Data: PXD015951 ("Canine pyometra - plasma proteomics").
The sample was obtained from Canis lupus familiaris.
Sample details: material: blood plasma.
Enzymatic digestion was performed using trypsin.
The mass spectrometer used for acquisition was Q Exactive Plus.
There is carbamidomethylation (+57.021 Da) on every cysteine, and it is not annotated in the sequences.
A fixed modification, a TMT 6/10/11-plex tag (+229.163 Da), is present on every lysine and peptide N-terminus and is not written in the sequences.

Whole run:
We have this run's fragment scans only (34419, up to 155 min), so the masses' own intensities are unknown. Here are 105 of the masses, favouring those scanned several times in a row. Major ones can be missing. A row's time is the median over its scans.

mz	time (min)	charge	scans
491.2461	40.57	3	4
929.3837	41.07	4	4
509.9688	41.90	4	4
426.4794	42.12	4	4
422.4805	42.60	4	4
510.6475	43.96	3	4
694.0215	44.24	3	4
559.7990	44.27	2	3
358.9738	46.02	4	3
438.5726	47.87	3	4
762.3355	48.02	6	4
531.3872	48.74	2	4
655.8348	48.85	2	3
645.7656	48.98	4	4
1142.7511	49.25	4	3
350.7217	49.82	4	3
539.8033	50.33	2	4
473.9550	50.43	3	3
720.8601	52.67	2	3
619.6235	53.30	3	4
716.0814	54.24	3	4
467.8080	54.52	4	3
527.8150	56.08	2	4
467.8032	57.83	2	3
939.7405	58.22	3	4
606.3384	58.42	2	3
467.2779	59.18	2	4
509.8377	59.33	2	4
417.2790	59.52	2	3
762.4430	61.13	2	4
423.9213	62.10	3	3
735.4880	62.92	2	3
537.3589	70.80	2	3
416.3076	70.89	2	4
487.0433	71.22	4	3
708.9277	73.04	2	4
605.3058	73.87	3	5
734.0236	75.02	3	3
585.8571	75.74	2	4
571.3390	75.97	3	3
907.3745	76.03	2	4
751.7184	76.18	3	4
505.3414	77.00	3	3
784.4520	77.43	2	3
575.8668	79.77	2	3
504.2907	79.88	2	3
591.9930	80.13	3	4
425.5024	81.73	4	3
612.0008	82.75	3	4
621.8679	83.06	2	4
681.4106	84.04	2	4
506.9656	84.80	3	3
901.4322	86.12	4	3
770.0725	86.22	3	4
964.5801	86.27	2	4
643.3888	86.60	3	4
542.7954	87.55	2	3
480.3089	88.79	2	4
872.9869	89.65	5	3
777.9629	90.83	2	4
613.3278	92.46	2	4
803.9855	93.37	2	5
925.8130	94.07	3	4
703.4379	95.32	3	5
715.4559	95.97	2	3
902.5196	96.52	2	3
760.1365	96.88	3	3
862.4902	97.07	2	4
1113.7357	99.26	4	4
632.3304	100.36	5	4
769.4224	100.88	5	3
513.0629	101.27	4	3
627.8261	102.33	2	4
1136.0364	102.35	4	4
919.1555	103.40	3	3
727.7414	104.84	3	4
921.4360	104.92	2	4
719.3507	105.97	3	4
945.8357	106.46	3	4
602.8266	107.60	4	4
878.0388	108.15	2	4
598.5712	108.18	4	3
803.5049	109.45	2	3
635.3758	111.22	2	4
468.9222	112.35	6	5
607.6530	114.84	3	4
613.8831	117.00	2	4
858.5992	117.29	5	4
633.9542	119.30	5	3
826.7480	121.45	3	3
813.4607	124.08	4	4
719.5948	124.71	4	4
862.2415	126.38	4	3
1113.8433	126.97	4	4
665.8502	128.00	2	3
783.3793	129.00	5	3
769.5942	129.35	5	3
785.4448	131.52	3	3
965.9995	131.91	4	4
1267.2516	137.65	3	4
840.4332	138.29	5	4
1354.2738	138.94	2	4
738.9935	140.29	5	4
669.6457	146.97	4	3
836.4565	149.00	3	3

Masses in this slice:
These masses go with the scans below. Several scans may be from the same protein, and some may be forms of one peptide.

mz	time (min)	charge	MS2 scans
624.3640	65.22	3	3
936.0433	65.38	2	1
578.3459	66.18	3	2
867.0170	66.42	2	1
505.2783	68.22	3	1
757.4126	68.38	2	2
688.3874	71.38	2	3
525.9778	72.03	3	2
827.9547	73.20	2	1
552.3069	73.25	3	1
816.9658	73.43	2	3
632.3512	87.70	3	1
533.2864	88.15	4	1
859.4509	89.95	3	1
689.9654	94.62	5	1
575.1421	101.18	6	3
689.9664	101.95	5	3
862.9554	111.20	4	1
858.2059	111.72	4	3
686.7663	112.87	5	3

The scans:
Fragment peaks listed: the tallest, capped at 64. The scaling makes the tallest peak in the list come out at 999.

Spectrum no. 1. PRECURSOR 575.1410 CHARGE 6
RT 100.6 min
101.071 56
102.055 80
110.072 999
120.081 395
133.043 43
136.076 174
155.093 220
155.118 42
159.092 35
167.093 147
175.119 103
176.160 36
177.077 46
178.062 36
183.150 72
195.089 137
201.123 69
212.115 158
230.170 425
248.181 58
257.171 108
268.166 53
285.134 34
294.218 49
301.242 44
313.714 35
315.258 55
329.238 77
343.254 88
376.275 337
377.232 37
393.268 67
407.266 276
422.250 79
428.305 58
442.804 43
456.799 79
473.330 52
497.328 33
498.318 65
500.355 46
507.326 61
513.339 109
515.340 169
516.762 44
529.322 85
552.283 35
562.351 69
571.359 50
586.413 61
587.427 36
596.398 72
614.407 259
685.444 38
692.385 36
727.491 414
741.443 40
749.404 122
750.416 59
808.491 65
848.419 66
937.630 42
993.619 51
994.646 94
Candidate: KPEVTQEQM(ox)TVFHEALACMDLHK - good, 90%; alternatively KPEVTQEQMTVFHEALACM(ox)DLHK - speculative, 10%
Peak assignments (first sequence): 376.28 (y1), 513.34 (y2), 257.17 (y2^2), 313.71 (y3^2), 741.44 (y4), 516.76 (y6^2), 552.28 (y7^2), 587.43 (b1), 294.22 (b1^2), 407.27 (b3^2), 456.80 (b4^2), 507.33 (b5^2), 571.36 (b6^2), 498.32 (b5-18^2), 562.35 (b6-18^2), 101.07 (immonium Q), 102.06 (immonium E), 110.07 (immonium H), 120.08 (immonium F), 133.04 (immonium C(cam)), 230.17 (intact tag)

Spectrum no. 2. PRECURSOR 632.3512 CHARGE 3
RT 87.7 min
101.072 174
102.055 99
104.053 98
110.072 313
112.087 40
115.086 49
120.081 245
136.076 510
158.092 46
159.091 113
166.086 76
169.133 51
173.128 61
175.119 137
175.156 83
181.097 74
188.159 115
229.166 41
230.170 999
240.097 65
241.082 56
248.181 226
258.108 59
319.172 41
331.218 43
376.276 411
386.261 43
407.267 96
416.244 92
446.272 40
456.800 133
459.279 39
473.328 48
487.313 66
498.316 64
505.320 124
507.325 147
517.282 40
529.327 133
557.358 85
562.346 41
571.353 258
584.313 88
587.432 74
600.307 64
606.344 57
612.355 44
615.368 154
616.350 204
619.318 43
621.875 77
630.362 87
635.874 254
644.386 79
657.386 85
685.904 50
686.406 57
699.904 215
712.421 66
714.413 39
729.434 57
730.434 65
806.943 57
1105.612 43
Compared with scan 1, the neutral mass is about 1550.77 Da lighter. Shared peaks include scan 1's b1, b3^2, b4^2, b5^2 and b6^2.
Candidate: KPEVTQEQMTVF - firm, 99%
Peak assignments: 166.09 (y1), 587.43 (b1), 407.27 (b3^2), 456.80 (b4^2), 507.33 (b5^2), 571.35 (b6^2), 635.87 (b7^2), 699.90 (b8^2), 498.32 (b5-18^2), 562.35 (b6-18^2), 806.94 (b10-18^2), 101.07 (immonium Q), 102.06 (immonium E), 104.05 (immonium M), 120.08 (immonium F), 230.17 (intact tag)

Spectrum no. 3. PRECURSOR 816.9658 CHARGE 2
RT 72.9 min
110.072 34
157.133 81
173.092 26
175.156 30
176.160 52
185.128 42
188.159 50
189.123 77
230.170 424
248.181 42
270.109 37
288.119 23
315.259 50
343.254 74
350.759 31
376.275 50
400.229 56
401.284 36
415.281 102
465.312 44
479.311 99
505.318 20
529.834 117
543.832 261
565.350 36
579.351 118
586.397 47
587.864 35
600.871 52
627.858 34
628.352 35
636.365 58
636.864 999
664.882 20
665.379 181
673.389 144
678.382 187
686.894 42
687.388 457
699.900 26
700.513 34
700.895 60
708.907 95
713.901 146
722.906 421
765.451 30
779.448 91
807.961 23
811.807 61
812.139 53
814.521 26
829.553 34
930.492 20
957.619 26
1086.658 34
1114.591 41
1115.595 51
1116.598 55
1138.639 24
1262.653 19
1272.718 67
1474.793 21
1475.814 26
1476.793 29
Candidate: LKEQEADTALG - firm, 99%
Peak assignments: 189.12 (y2), 343.25 (b1), 700.51 (b2), 829.55 (b3), 957.62 (b4), 1086.66 (b5), 543.83 (b5^2), 579.35 (b6^2), 1272.72 (b7), 636.86 (b7^2), 687.39 (b8^2), 722.91 (b9^2), 779.45 (b10^2), 627.86 (b7-18^2), 628.35 (b7-17^2), 678.38 (b8-18^2), 713.90 (b9-18^2), 315.26 (a1), 807.96 (parent-18^2), 157.13 (internal-AL-28), 173.09 (internal-TA), 185.13 (internal-AL), 270.11 (internal-ADT-18), 288.12 (internal-ADT), 230.17 (intact tag)

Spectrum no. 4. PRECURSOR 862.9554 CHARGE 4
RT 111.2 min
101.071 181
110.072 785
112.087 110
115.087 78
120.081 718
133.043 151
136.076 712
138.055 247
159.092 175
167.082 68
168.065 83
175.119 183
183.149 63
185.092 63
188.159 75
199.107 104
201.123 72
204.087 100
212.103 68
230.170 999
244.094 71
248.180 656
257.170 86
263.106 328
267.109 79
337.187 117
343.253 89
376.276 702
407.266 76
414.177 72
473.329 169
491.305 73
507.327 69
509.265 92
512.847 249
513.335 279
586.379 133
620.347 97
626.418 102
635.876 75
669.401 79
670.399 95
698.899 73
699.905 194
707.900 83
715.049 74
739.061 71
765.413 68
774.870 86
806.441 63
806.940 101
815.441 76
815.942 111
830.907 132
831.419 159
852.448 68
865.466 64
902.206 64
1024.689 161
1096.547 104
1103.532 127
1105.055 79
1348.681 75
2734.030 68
Candidate: KPEVTQEQMTVFHEALACM(ox)DLHK with an M+3 precursor - good, 90%; alternatively KPEVTQEQMTVFH(ox)EALACMDLHK with an M+3 precursor - speculative, 10%
Peak assignments (first sequence): 376.28 (y1), 513.34 (y2), 257.17 (y2^2), 626.42 (y3), 407.27 (b3^2), 507.33 (b5^2), 635.88 (b7^2), 699.91 (b8^2), 765.41 (b9^2), 815.94 (b10^2), 865.47 (b11^2), 715.05 (b14^3), 806.94 (b10-18^2), 414.18 (internal-FHE), 101.07 (immonium Q), 110.07 (immonium H), 120.08 (immonium F), 133.04 (immonium C(cam)), 230.17 (intact tag)

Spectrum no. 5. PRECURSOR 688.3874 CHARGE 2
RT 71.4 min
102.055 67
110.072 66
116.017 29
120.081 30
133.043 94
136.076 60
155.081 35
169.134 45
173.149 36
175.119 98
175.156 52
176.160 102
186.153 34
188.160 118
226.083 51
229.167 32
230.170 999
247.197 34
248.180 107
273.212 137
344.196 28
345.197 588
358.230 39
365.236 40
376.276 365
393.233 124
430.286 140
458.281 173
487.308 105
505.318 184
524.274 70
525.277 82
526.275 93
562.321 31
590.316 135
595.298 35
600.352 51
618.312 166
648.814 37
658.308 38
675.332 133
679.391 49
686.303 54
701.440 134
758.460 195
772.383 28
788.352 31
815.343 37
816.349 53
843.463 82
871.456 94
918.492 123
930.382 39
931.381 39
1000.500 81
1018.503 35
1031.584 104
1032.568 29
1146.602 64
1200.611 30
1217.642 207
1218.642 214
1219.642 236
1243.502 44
Candidate: DLCGPVEK - firm, 99%
Peak assignments: 376.28 (y1), 505.32 (y2), 701.44 (y4), 758.46 (y5), 918.49 (y6), 1031.58 (y7), 345.20 (b1), 458.28 (b2), 618.31 (b3), 675.33 (b4), 772.38 (b5), 871.46 (b6), 1000.50 (b7), 487.31 (y2-18), 430.29 (a2), 590.32 (a3), 843.46 (a6), 155.08 (internal-GP), 102.06 (immonium E), 133.04 (immonium C(cam)), 230.17 (intact tag)

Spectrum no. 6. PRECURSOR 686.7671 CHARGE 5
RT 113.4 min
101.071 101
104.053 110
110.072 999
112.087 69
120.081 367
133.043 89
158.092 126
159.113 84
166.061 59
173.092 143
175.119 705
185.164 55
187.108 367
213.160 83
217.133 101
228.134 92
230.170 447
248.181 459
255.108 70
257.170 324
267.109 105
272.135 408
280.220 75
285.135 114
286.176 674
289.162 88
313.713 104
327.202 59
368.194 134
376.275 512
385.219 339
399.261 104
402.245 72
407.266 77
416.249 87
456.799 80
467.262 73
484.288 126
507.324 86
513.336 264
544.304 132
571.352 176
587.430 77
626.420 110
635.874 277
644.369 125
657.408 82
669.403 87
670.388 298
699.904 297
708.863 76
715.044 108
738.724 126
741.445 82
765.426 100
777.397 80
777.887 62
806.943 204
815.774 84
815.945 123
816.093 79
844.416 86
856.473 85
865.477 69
Relative to scan 1, this peptide measures about 16.00 Da lighter. The peaks in common include that scan's b4^2, b5^2, b6^2, y1, y2, y2^2, y3^2 and y4.
Candidate: KPEVTQEQMTVFHEALACMDLHK - firm, 99%
Peak assignments: 376.28 (y1), 513.34 (y2), 257.17 (y2^2), 626.42 (y3), 313.71 (y3^2), 741.45 (y4), 708.86 (y10^2), 777.40 (y11^2), 587.43 (b1), 407.27 (b3^2), 456.80 (b4^2), 507.32 (b5^2), 571.35 (b6^2), 635.87 (b7^2), 699.90 (b8^2), 765.43 (b9^2), 815.95 (b10^2), 865.48 (b11^2), 715.04 (b14^3), 738.72 (b15^3), 806.94 (b10-18^2), 856.47 (b11-18^2), 267.11 (internal-HE), 285.14 (internal-FH), 101.07 (immonium Q), 104.05 (immonium M), 110.07 (immonium H), 120.08 (immonium F), 133.04 (immonium C(cam)), 230.17 (intact tag)

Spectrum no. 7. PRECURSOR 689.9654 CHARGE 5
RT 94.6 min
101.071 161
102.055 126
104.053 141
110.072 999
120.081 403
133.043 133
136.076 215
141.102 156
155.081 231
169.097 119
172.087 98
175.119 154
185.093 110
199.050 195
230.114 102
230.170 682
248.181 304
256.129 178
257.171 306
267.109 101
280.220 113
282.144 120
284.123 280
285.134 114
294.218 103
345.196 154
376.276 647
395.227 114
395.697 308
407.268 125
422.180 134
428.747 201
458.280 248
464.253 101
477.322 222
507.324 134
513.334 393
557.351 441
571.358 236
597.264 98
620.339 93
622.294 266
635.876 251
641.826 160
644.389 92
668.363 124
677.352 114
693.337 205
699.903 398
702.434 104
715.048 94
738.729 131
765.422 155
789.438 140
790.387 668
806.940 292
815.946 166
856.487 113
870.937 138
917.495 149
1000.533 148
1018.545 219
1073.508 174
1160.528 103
The same neutral mass as scan 1, at another charge, but 6 min earlier. A modification may sit on another residue here, which would move the fragments between the two sites. The peaks in common include scan 1's b1^2, b3^2, b5^2, b6^2, y1, y2 and y2^2.
Candidate: KPEVTQEQMTVFHEALACM(ox)DLHK - firm, 98%
Peak assignments: 376.28 (y1), 513.33 (y2), 257.17 (y2^2), 294.22 (b1^2), 407.27 (b3^2), 507.32 (b5^2), 571.36 (b6^2), 635.88 (b7^2), 699.90 (b8^2), 765.42 (b9^2), 815.95 (b10^2), 715.05 (b14^3), 738.73 (b15^3), 806.94 (b10-18^2), 101.07 (immonium Q), 102.06 (immonium E), 104.05 (immonium M), 110.07 (immonium H), 120.08 (immonium F), 133.04 (immonium C(cam)), 230.17 (intact tag)

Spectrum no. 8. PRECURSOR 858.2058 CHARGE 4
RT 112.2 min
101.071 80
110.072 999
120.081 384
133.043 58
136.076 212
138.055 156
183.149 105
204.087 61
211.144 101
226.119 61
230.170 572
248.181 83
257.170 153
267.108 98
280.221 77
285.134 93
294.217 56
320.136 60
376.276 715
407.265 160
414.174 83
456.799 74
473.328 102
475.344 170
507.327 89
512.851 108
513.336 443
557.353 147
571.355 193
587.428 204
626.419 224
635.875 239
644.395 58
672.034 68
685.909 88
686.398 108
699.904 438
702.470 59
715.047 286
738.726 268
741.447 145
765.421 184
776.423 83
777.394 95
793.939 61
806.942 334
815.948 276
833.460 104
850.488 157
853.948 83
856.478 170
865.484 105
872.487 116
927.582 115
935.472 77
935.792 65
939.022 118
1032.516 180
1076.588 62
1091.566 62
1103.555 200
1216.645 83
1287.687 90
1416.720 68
Same neutral mass as scan 6, in a different charge state. Shared peaks include scan 6's b14^3, b15^3, y1, y2, y2^2, y3, y4 and y11^2.
Candidate: KPEVTQEQMTVFHEALACMDLHK - firm, 99%
Peak assignments: 376.28 (y1), 513.34 (y2), 257.17 (y2^2), 626.42 (y3), 741.45 (y4), 872.49 (y5), 1032.52 (y6), 1103.56 (y7), 1216.65 (y8), 1287.69 (y9), 1416.72 (y10), 777.39 (y11^2), 587.43 (b1), 294.22 (b1^2), 407.27 (b3^2), 456.80 (b4^2), 507.33 (b5^2), 571.36 (b6^2), 635.88 (b7^2), 699.90 (b8^2), 765.42 (b9^2), 815.95 (b10^2), 865.48 (b11^2), 939.02 (b12^2), 672.03 (b13^3), 715.05 (b14^3), 738.73 (b15^3), 776.42 (b16^3), 935.47 (b20^3), 806.94 (b10-18^2), 856.48 (b11-18^2), 853.95 (parent-17^4), 267.11 (internal-HE), 285.13 (internal-FH), 414.17 (internal-FHE), 101.07 (immonium Q), 110.07 (immonium H), 120.08 (immonium F), 133.04 (immonium C(cam)), 230.17 (intact tag)

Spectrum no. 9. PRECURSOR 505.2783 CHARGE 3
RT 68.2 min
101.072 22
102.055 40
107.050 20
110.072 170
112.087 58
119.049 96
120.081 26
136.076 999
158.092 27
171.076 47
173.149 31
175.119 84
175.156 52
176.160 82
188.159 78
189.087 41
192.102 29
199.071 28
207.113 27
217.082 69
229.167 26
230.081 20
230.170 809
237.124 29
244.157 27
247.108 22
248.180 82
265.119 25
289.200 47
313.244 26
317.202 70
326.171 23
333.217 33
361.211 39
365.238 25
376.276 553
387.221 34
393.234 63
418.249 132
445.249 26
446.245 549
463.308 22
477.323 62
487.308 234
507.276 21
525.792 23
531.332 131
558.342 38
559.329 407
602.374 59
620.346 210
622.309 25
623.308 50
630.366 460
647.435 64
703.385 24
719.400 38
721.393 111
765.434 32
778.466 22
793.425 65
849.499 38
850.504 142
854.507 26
Candidate: SEIAYTDEK - firm, 99%
Peak assignments: 376.28 (y1), 620.35 (y3), 721.39 (y4), 317.20 (b1), 446.25 (b2), 559.33 (b3), 630.37 (b4), 793.43 (b5), 487.31 (y2-18), 244.16 (y2-18^2), 703.39 (y4-18), 525.79 (y7-18^2), 418.25 (a2), 531.33 (a3), 602.37 (a4), 765.43 (a5), 189.09 (internal-TD-28), 199.07 (internal-TD-18), 217.08 (internal-TD), 237.12 (internal-YT-28), 247.11 (internal-YT-18), 265.12 (internal-YT), 102.06 (immonium E), 136.08 (immonium Y), 230.17 (intact tag)

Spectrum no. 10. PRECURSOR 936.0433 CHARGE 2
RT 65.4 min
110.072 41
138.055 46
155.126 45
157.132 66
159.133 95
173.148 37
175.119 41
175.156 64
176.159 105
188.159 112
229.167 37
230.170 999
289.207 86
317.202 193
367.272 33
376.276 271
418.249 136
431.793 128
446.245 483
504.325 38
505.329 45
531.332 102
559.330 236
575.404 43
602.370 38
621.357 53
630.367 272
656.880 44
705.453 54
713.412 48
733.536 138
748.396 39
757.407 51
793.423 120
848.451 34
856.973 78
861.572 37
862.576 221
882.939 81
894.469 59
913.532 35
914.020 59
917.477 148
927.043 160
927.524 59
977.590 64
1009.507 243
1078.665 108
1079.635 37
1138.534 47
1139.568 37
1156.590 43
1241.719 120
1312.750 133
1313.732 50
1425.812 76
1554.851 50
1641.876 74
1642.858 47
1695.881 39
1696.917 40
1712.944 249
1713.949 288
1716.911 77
Against scan 9, the neutral mass is about 357.26 Da heavier. Recurring here: scan 9's b1, b2, b3, b4, b5 and y1. Moved by the same mass: scan 9's y3 to 977.59 (y4 here), y4 to 1078.67 (y5 here).
Candidate: SEIAYTDEKK - firm, 99%
Peak assignments: 376.28 (y1), 733.54 (y2), 862.58 (y3), 977.59 (y4), 1078.67 (y5), 1241.72 (y6), 621.36 (y6^2), 1312.75 (y7), 656.88 (y7^2), 1425.81 (y8), 713.41 (y8^2), 1554.85 (y9), 317.20 (b1), 446.25 (b2), 559.33 (b3), 630.37 (b4), 793.42 (b5), 894.47 (b6), 1009.51 (b7), 1138.53 (b8), 748.40 (b9^2), 289.21 (a1), 418.25 (a2), 531.33 (a3), 602.37 (a4), 927.04 (parent-18^2), 927.52 (parent-17^2), 230.17 (intact tag)

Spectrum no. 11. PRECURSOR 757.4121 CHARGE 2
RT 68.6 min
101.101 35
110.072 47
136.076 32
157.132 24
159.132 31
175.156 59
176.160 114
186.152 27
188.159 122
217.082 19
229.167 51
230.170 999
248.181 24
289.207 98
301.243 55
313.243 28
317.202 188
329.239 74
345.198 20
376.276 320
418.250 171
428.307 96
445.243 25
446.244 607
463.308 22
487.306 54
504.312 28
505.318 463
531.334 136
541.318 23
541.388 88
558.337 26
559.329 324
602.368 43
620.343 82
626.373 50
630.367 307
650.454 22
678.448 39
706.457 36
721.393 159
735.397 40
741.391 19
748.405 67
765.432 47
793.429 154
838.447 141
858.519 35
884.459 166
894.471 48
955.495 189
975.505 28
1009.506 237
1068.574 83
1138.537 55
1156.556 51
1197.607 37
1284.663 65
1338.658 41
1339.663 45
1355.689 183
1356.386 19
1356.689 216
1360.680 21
Same neutral mass as scan 9, in a different charge state and at about the same time. Shared peaks include that scan's b1, b2, b3, b4, b5, y1, y3 and y4.
Candidate: SEIAYTDEK - firm, 99%
Peak assignments: 376.28 (y1), 505.32 (y2), 620.34 (y3), 721.39 (y4), 884.46 (y5), 955.50 (y6), 1068.57 (y7), 1197.61 (y8), 317.20 (b1), 446.24 (b2), 559.33 (b3), 630.37 (b4), 793.43 (b5), 894.47 (b6), 1009.51 (b7), 1138.54 (b8), 487.31 (y2-18), 541.32 (b3-18), 289.21 (a1), 418.25 (a2), 531.33 (a3), 602.37 (a4), 765.43 (a5), 748.41 (parent-18^2), 217.08 (internal-TD), 136.08 (immonium Y), 230.17 (intact tag)

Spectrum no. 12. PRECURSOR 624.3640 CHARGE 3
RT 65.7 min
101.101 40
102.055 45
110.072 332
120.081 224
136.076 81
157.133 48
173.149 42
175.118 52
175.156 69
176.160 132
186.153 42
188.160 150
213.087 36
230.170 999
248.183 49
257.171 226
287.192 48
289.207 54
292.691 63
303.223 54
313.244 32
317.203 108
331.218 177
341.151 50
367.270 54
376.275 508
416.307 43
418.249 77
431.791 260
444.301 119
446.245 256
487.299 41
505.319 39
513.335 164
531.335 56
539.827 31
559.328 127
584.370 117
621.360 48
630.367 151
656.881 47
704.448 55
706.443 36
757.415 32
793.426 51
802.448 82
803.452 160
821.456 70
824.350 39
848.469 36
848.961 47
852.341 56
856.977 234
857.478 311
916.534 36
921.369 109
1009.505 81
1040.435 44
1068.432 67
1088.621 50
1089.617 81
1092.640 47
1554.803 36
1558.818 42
The same neutral mass as scan 10, in a different charge state and at about the same time. Shared peaks include that scan's b2, b3, b4, b5, b7, y1, y6^2 and y7^2.
Candidate: SEIAYTDEKK - firm, 99%
Peak assignments: 376.28 (y1), 367.27 (y2^2), 431.79 (y3^2), 539.83 (y5^2), 621.36 (y6^2), 656.88 (y7^2), 317.20 (b1), 446.25 (b2), 559.33 (b3), 630.37 (b4), 793.43 (b5), 1009.51 (b7), 289.21 (a1), 418.25 (a2), 531.34 (a3), 102.06 (immonium E), 136.08 (immonium Y), 230.17 (intact tag)

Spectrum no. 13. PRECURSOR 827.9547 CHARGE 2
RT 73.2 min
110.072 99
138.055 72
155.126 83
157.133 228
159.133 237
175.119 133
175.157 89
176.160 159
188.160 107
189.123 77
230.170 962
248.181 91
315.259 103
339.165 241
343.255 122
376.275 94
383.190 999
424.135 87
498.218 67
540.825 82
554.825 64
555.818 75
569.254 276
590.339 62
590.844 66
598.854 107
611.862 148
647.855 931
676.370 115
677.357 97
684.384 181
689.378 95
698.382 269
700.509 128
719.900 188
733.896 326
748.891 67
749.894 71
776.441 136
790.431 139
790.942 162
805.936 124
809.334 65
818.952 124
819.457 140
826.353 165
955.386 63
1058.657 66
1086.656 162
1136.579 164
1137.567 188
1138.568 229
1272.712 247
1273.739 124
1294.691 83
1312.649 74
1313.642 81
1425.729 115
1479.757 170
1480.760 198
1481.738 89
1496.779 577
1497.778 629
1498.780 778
Compared with scan 3, this peptide measures about 21.98 Da heavier. The peaks in common include that scan's b1, b2, b5 and y2. Shifted by that mass, divided by the ion's charge: scan 3's b7 to 1294.69, b7^2 to 647.86, b8^2 to 698.38, b9^2 to 733.90, b10^2 to 790.43.
Candidate: LKEQEADTALG with a sodium ion in place of a proton (+21.982 Da) (unlocalised) - good, 90%
Peak assignments: 189.12 (y2), 498.22 (y5), 569.25 (y6), 826.35 (y8), 955.39 (y9), 1312.65 (y10), 343.26 (b1), 700.51 (b2), 1086.66 (b5), 1294.69 (b7), 647.86 (b7^2), 698.38 (b8^2), 733.90 (b9^2), 790.43 (b10^2), 809.33 (y8-17), 689.38 (b8-18^2), 315.26 (a1), 1058.66 (a5), 818.95 (parent-18^2), 230.17 (intact tag), 819.46 (parent-18^2 13C), 1313.64 (y10 13C)

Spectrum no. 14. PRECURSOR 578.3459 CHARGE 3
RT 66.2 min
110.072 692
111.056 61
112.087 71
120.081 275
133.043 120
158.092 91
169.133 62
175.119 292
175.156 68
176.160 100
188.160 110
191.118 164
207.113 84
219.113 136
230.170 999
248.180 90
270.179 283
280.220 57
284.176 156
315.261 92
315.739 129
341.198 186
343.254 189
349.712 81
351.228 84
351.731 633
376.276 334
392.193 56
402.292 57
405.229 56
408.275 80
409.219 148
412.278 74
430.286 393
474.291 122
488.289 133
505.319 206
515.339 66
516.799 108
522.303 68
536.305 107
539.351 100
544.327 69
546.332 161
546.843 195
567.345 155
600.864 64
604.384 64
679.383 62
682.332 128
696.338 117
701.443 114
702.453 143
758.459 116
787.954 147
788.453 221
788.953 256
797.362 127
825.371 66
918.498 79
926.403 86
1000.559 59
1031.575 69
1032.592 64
Compared with scan 5, the neutral mass is about 357.26 Da heavier. The peaks in common include scan 5's y1, y2, y4, y5, y6 and y7. Shifted by that mass: that scan's b1 to 702.45 (b2 here), b4 to 1032.59 (b5 here).
Candidate: KDLCGPVEK - firm, 99%
Peak assignments: 376.28 (y1), 505.32 (y2), 604.38 (y3), 701.44 (y4), 351.23 (y4^2), 758.46 (y5), 918.50 (y6), 1031.58 (y7), 702.45 (b2), 351.73 (b2^2), 408.28 (b3^2), 488.29 (b4^2), 1032.59 (b5), 516.80 (b5^2), 679.38 (b8^2), 133.04 (immonium C(cam)), 230.17 (intact tag)
Apparently also in the isolation window: ISHNQEDCISFR, 3+, precursor 578.95. Ions: 175.12 (y1), 409.22 (y3), 430.29 (b2), 522.30 (y4), 567.35 (b3), 682.33 (y5), 797.36 (y6), 926.40 (y7)

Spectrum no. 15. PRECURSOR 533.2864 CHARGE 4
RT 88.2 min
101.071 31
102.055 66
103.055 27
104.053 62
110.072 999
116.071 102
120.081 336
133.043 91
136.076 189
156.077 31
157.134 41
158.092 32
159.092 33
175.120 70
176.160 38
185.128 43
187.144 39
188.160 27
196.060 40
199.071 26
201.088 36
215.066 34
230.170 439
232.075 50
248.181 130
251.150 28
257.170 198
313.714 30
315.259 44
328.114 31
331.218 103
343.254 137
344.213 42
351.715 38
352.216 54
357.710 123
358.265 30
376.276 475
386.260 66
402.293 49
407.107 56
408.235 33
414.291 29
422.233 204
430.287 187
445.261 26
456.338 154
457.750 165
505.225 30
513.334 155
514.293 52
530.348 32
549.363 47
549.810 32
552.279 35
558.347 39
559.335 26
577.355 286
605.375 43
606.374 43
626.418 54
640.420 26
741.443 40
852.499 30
Relative to scan 8, the neutral mass is about 1299.68 Da lighter. Recurring here: that scan's y1, y2, y2^2, y3 and y4.
Candidate: TVFHEALACMDLHK - firm, 99%
Peak assignments: 376.28 (y1), 513.33 (y2), 257.17 (y2^2), 626.42 (y3), 313.71 (y3^2), 741.44 (y4), 552.28 (y7^2), 331.22 (b1), 430.29 (b2), 577.36 (b3), 357.71 (b4^2), 422.23 (b5^2), 457.75 (b6^2), 514.29 (b7^2), 549.81 (b8^2), 358.27 (y1-18), 402.29 (a2), 549.36 (a3), 157.13 (internal-AL-28), 185.13 (internal-AL), 201.09 (internal-EA), 232.08 (internal-AC), 251.15 (internal-LH), 407.11 (internal-CMD), 102.06 (immonium E), 104.05 (immonium M), 110.07 (immonium H), 120.08 (immonium F), 133.04 (immonium C(cam)), 230.17 (intact tag)

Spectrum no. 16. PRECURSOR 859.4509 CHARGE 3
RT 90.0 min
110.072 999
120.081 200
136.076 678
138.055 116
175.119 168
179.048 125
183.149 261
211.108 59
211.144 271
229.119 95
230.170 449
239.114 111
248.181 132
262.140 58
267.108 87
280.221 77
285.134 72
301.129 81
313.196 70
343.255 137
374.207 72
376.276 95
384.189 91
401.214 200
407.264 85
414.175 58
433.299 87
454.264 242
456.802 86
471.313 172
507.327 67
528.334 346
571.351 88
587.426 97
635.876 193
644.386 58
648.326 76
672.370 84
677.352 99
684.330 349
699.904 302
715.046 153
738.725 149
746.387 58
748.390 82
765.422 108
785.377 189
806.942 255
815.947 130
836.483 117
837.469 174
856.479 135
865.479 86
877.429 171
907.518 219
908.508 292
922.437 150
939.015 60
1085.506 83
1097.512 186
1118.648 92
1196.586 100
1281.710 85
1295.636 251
Relative to scan 2, this peptide measures about 681.30 Da heavier. The peaks in common include scan 2's b1, b3^2, b4^2, b5^2, b6^2, b7^2 and b8^2.
Candidate: KPEVTQEQMTVFHEALAC - firm, 99%
Peak assignments: 179.05 (y1), 587.43 (b1), 407.26 (b3^2), 456.80 (b4^2), 507.33 (b5^2), 571.35 (b6^2), 635.88 (b7^2), 699.90 (b8^2), 765.42 (b9^2), 815.95 (b10^2), 865.48 (b11^2), 939.02 (b12^2), 806.94 (b10-18^2), 856.48 (b11-18^2), 414.18 (internal-FHE), 110.07 (immonium H), 120.08 (immonium F), 230.17 (intact tag)

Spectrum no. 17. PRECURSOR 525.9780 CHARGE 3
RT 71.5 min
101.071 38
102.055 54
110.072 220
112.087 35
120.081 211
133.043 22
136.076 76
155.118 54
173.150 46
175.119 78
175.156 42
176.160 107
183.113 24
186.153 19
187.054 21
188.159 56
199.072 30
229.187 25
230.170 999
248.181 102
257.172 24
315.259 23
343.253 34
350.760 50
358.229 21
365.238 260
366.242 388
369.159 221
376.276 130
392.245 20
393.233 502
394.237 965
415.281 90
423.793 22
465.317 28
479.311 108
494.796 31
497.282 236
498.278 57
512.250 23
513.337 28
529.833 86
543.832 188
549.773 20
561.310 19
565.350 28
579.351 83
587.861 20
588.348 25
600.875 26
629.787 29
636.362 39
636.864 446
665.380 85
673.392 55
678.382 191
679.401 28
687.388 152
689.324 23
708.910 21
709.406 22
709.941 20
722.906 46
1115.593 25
Against scan 3, this peptide measures about 57.00 Da lighter. Recurring here: that scan's b1, b5^2, b6^2, b7^2, b8^2 and b9^2.
Candidate: LKEQEADTAL - good, 90%
Peak assignments: 343.25 (b1), 350.76 (b2^2), 415.28 (b3^2), 479.31 (b4^2), 543.83 (b5^2), 579.35 (b6^2), 636.86 (b7^2), 687.39 (b8^2), 722.91 (b9^2), 678.38 (b8-18^2), 315.26 (a1), 101.07 (immonium Q), 102.06 (immonium E), 230.17 (intact tag)

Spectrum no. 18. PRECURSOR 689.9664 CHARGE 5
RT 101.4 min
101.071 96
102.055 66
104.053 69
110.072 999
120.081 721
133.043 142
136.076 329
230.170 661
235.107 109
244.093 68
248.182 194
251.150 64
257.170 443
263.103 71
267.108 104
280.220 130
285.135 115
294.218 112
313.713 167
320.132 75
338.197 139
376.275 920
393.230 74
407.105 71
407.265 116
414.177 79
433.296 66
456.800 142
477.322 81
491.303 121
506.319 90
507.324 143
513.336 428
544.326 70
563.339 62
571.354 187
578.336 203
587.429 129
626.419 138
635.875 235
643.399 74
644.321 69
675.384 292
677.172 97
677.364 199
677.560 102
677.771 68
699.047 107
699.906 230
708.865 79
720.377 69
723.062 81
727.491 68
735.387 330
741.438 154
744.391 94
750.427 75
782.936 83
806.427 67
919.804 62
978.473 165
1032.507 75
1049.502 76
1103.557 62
The same precursor as scan 7, but 7 min later. A modification may sit on another residue here, which would move the fragments between the two sites. The peaks in common include that scan's b3^2, b5^2, b6^2, b7^2, b8^2, y1, y2 and y2^2.
Candidate: KPEVTQEQM(ox)TVFHEALACMDLHK - firm, 98%
Peak assignments: 376.28 (y1), 513.34 (y2), 257.17 (y2^2), 626.42 (y3), 313.71 (y3^2), 741.44 (y4), 1032.51 (y6), 1103.56 (y7), 708.87 (y10^2), 587.43 (b1), 294.22 (b1^2), 407.27 (b3^2), 456.80 (b4^2), 507.32 (b5^2), 571.35 (b6^2), 635.88 (b7^2), 699.91 (b8^2), 677.36 (b13^3), 720.38 (b14^3), 251.15 (internal-LH), 267.11 (internal-HE), 285.14 (internal-FH), 407.11 (internal-CMD), 414.18 (internal-FHE), 101.07 (immonium Q), 102.06 (immonium E), 104.05 (immonium M), 110.07 (immonium H), 120.08 (immonium F), 133.04 (immonium C(cam)), 230.17 (intact tag)

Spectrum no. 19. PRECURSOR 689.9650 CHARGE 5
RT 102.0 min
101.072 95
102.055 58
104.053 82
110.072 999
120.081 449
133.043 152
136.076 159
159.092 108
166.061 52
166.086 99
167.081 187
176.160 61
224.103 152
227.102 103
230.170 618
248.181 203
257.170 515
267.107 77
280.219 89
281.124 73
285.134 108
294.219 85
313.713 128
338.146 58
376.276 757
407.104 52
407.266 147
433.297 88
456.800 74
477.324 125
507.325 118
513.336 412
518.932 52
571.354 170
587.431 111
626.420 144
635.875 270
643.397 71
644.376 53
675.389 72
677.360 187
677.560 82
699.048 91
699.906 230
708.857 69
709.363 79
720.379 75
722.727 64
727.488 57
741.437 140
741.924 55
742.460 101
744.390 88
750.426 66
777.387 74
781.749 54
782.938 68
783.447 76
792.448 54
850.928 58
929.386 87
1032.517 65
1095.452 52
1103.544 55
Same precursor as scan 7, but 7 min later. A modification may sit on another residue here, which would move the fragments between the two sites. The peaks in common include scan 7's b3^2, b5^2, b6^2, b7^2, b8^2, y1, y2 and y2^2.
Candidate: KPEVTQEQM(ox)TVFHEALACMDLHK - firm, 99%
Peak assignments: 376.28 (y1), 513.34 (y2), 257.17 (y2^2), 626.42 (y3), 313.71 (y3^2), 741.44 (y4), 1032.52 (y6), 1103.54 (y7), 708.86 (y10^2), 777.39 (y11^2), 850.93 (y12^2), 587.43 (b1), 294.22 (b1^2), 407.27 (b3^2), 456.80 (b4^2), 507.33 (b5^2), 571.35 (b6^2), 635.88 (b7^2), 699.91 (b8^2), 677.36 (b13^3), 720.38 (b14^3), 781.75 (b16^3), 227.10 (internal-PE), 267.11 (internal-HE), 285.13 (internal-FH), 338.15 (internal-HEA), 407.10 (internal-CMD), 101.07 (immonium Q), 102.06 (immonium E), 104.05 (immonium M), 110.07 (immonium H), 120.08 (immonium F), 133.04 (immonium C(cam)), 230.17 (intact tag), 709.36 (y10^2 13C)

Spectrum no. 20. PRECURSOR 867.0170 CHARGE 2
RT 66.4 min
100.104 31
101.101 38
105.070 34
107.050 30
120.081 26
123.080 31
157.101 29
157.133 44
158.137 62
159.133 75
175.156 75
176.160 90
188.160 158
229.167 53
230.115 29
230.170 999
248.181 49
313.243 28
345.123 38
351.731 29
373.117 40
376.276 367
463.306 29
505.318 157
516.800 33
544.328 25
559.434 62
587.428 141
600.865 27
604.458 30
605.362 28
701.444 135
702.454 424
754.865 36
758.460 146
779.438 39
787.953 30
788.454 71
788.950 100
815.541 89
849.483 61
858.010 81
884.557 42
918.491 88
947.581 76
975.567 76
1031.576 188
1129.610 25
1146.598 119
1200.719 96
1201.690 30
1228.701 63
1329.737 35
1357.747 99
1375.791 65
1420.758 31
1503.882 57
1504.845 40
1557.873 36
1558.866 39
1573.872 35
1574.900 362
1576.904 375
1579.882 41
Same neutral mass as scan 14, at another charge and at about the same time. Shared peaks include that scan's b2, b5^2, y1, y2, y4, y5, y6 and y7.
Candidate: KDLCGPVEK - firm, 99%
Peak assignments: 376.28 (y1), 505.32 (y2), 701.44 (y4), 758.46 (y5), 918.49 (y6), 1031.58 (y7), 1146.60 (y8), 587.43 (b1), 702.45 (b2), 815.54 (b3), 975.57 (b4), 516.80 (b5^2), 1228.70 (b7), 1357.75 (b8), 559.43 (a1), 1200.72 (a7), 858.01 (parent-18^2), 230.17 (intact tag)

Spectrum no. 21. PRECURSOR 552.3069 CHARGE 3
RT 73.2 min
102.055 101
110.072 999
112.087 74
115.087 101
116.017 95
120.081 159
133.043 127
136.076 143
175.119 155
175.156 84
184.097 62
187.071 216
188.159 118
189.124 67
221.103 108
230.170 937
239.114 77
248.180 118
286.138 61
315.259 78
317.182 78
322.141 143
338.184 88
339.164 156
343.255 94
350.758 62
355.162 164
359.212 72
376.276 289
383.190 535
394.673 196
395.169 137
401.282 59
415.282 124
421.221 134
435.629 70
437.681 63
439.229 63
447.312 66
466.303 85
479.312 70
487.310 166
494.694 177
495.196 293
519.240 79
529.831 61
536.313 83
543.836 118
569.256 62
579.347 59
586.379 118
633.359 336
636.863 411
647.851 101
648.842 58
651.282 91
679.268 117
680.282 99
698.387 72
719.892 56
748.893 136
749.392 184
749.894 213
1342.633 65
Candidate: LKEQEADTALG with a sodium ion in place of a proton (+21.982 Da) (unlocalised) - tentative, 40%
Peak assignments: 189.12 (y2), 569.26 (y6), 343.26 (b1), 350.76 (b2^2), 415.28 (b3^2), 479.31 (b4^2), 543.84 (b5^2), 579.35 (b6^2), 647.85 (b7^2), 698.39 (b8^2), 680.28 (y7-18), 315.26 (a1), 102.06 (immonium E), 230.17 (intact tag)

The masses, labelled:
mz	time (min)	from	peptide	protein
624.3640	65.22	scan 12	SEIAYTDEKK	Lipocalin/cytosolic fatty-acid binding domain-containing protein (A0A8C0NNL4)
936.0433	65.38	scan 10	SEIAYTDEKK	Lipocalin/cytosolic fatty-acid binding domain-containing protein (A0A8C0NNL4)
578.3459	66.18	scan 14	KDLCGPVEK	Lipocalin/cytosolic fatty-acid binding domain-containing protein (A0A8C0NNL4)
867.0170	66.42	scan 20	KDLCGPVEK	Lipocalin/cytosolic fatty-acid binding domain-containing protein (A0A8C0NNL4)
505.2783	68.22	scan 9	SEIAYTDEK	Lipocalin/cytosolic fatty-acid binding domain-containing protein (A0A8C0NNL4)
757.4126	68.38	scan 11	SEIAYTDEK	Lipocalin/cytosolic fatty-acid binding domain-containing protein (A0A8C0NNL4)
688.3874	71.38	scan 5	DLCGPVEK	Lipocalin/cytosolic fatty-acid binding domain-containing protein (A0A8C0NNL4)
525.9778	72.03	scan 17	LKEQEADTAL	Lipocalin/cytosolic fatty-acid binding domain-containing protein (A0A8C0NNL4)
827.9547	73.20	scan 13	LKEQEADTALG, carrying a sodium ion in place of a proton (+21.982 Da) at an undetermined site	Lipocalin/cytosolic fatty-acid binding domain-containing protein (A0A8C0NNL4)
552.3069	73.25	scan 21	LKEQEADTALG with a sodium ion in place of a proton (+21.982 Da) (unlocalised) (only a guess)	Lipocalin/cytosolic fatty-acid binding domain-containing protein (A0A8C0NNL4), if the peptide is right
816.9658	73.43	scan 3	LKEQEADTALG	Lipocalin/cytosolic fatty-acid binding domain-containing protein (A0A8C0NNL4)
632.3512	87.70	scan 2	KPEVTQEQMTVF	Lipocalin/cytosolic fatty-acid binding domain-containing protein (A0A8C0NNL4)
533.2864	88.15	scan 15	TVFHEALACMDLHK	Lipocalin/cytosolic fatty-acid binding domain-containing protein (A0A8C0NNL4)
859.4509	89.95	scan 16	KPEVTQEQMTVFHEALAC	Lipocalin/cytosolic fatty-acid binding domain-containing protein (A0A8C0NNL4)
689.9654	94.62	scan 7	KPEVTQEQMTVFHEALACM(ox)DLHK	Lipocalin/cytosolic fatty-acid binding domain-containing protein (A0A8C0NNL4)
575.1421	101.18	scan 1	KPEVTQEQM(ox)TVFHEALACMDLHK (site uncertain)	Lipocalin/cytosolic fatty-acid binding domain-containing protein (A0A8C0NNL4)
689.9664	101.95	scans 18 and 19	KPEVTQEQM(ox)TVFHEALACMDLHK	Lipocalin/cytosolic fatty-acid binding domain-containing protein (A0A8C0NNL4)
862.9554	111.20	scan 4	KPEVTQEQMTVFHEALACM(ox)DLHK with an M+3 precursor (site uncertain)	Lipocalin/cytosolic fatty-acid binding domain-containing protein (A0A8C0NNL4)
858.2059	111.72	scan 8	KPEVTQEQMTVFHEALACMDLHK	Lipocalin/cytosolic fatty-acid binding domain-containing protein (A0A8C0NNL4)
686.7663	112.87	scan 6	KPEVTQEQMTVFHEALACMDLHK	Lipocalin/cytosolic fatty-acid binding domain-containing protein (A0A8C0NNL4)

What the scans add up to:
- Scans 1, 2, 3, 4, 5, 6, 7, 8, 9, 10, 11, 12, 13, 14, 15, 16, 17, 18, 19 and 20: 10 peptides of Lipocalin/cytosolic fatty-acid binding domain-containing protein (A0A8C0NNL4). These scans cover residues 262-302 and 309-319 of its 319 residues. Scan 21 may belong here too.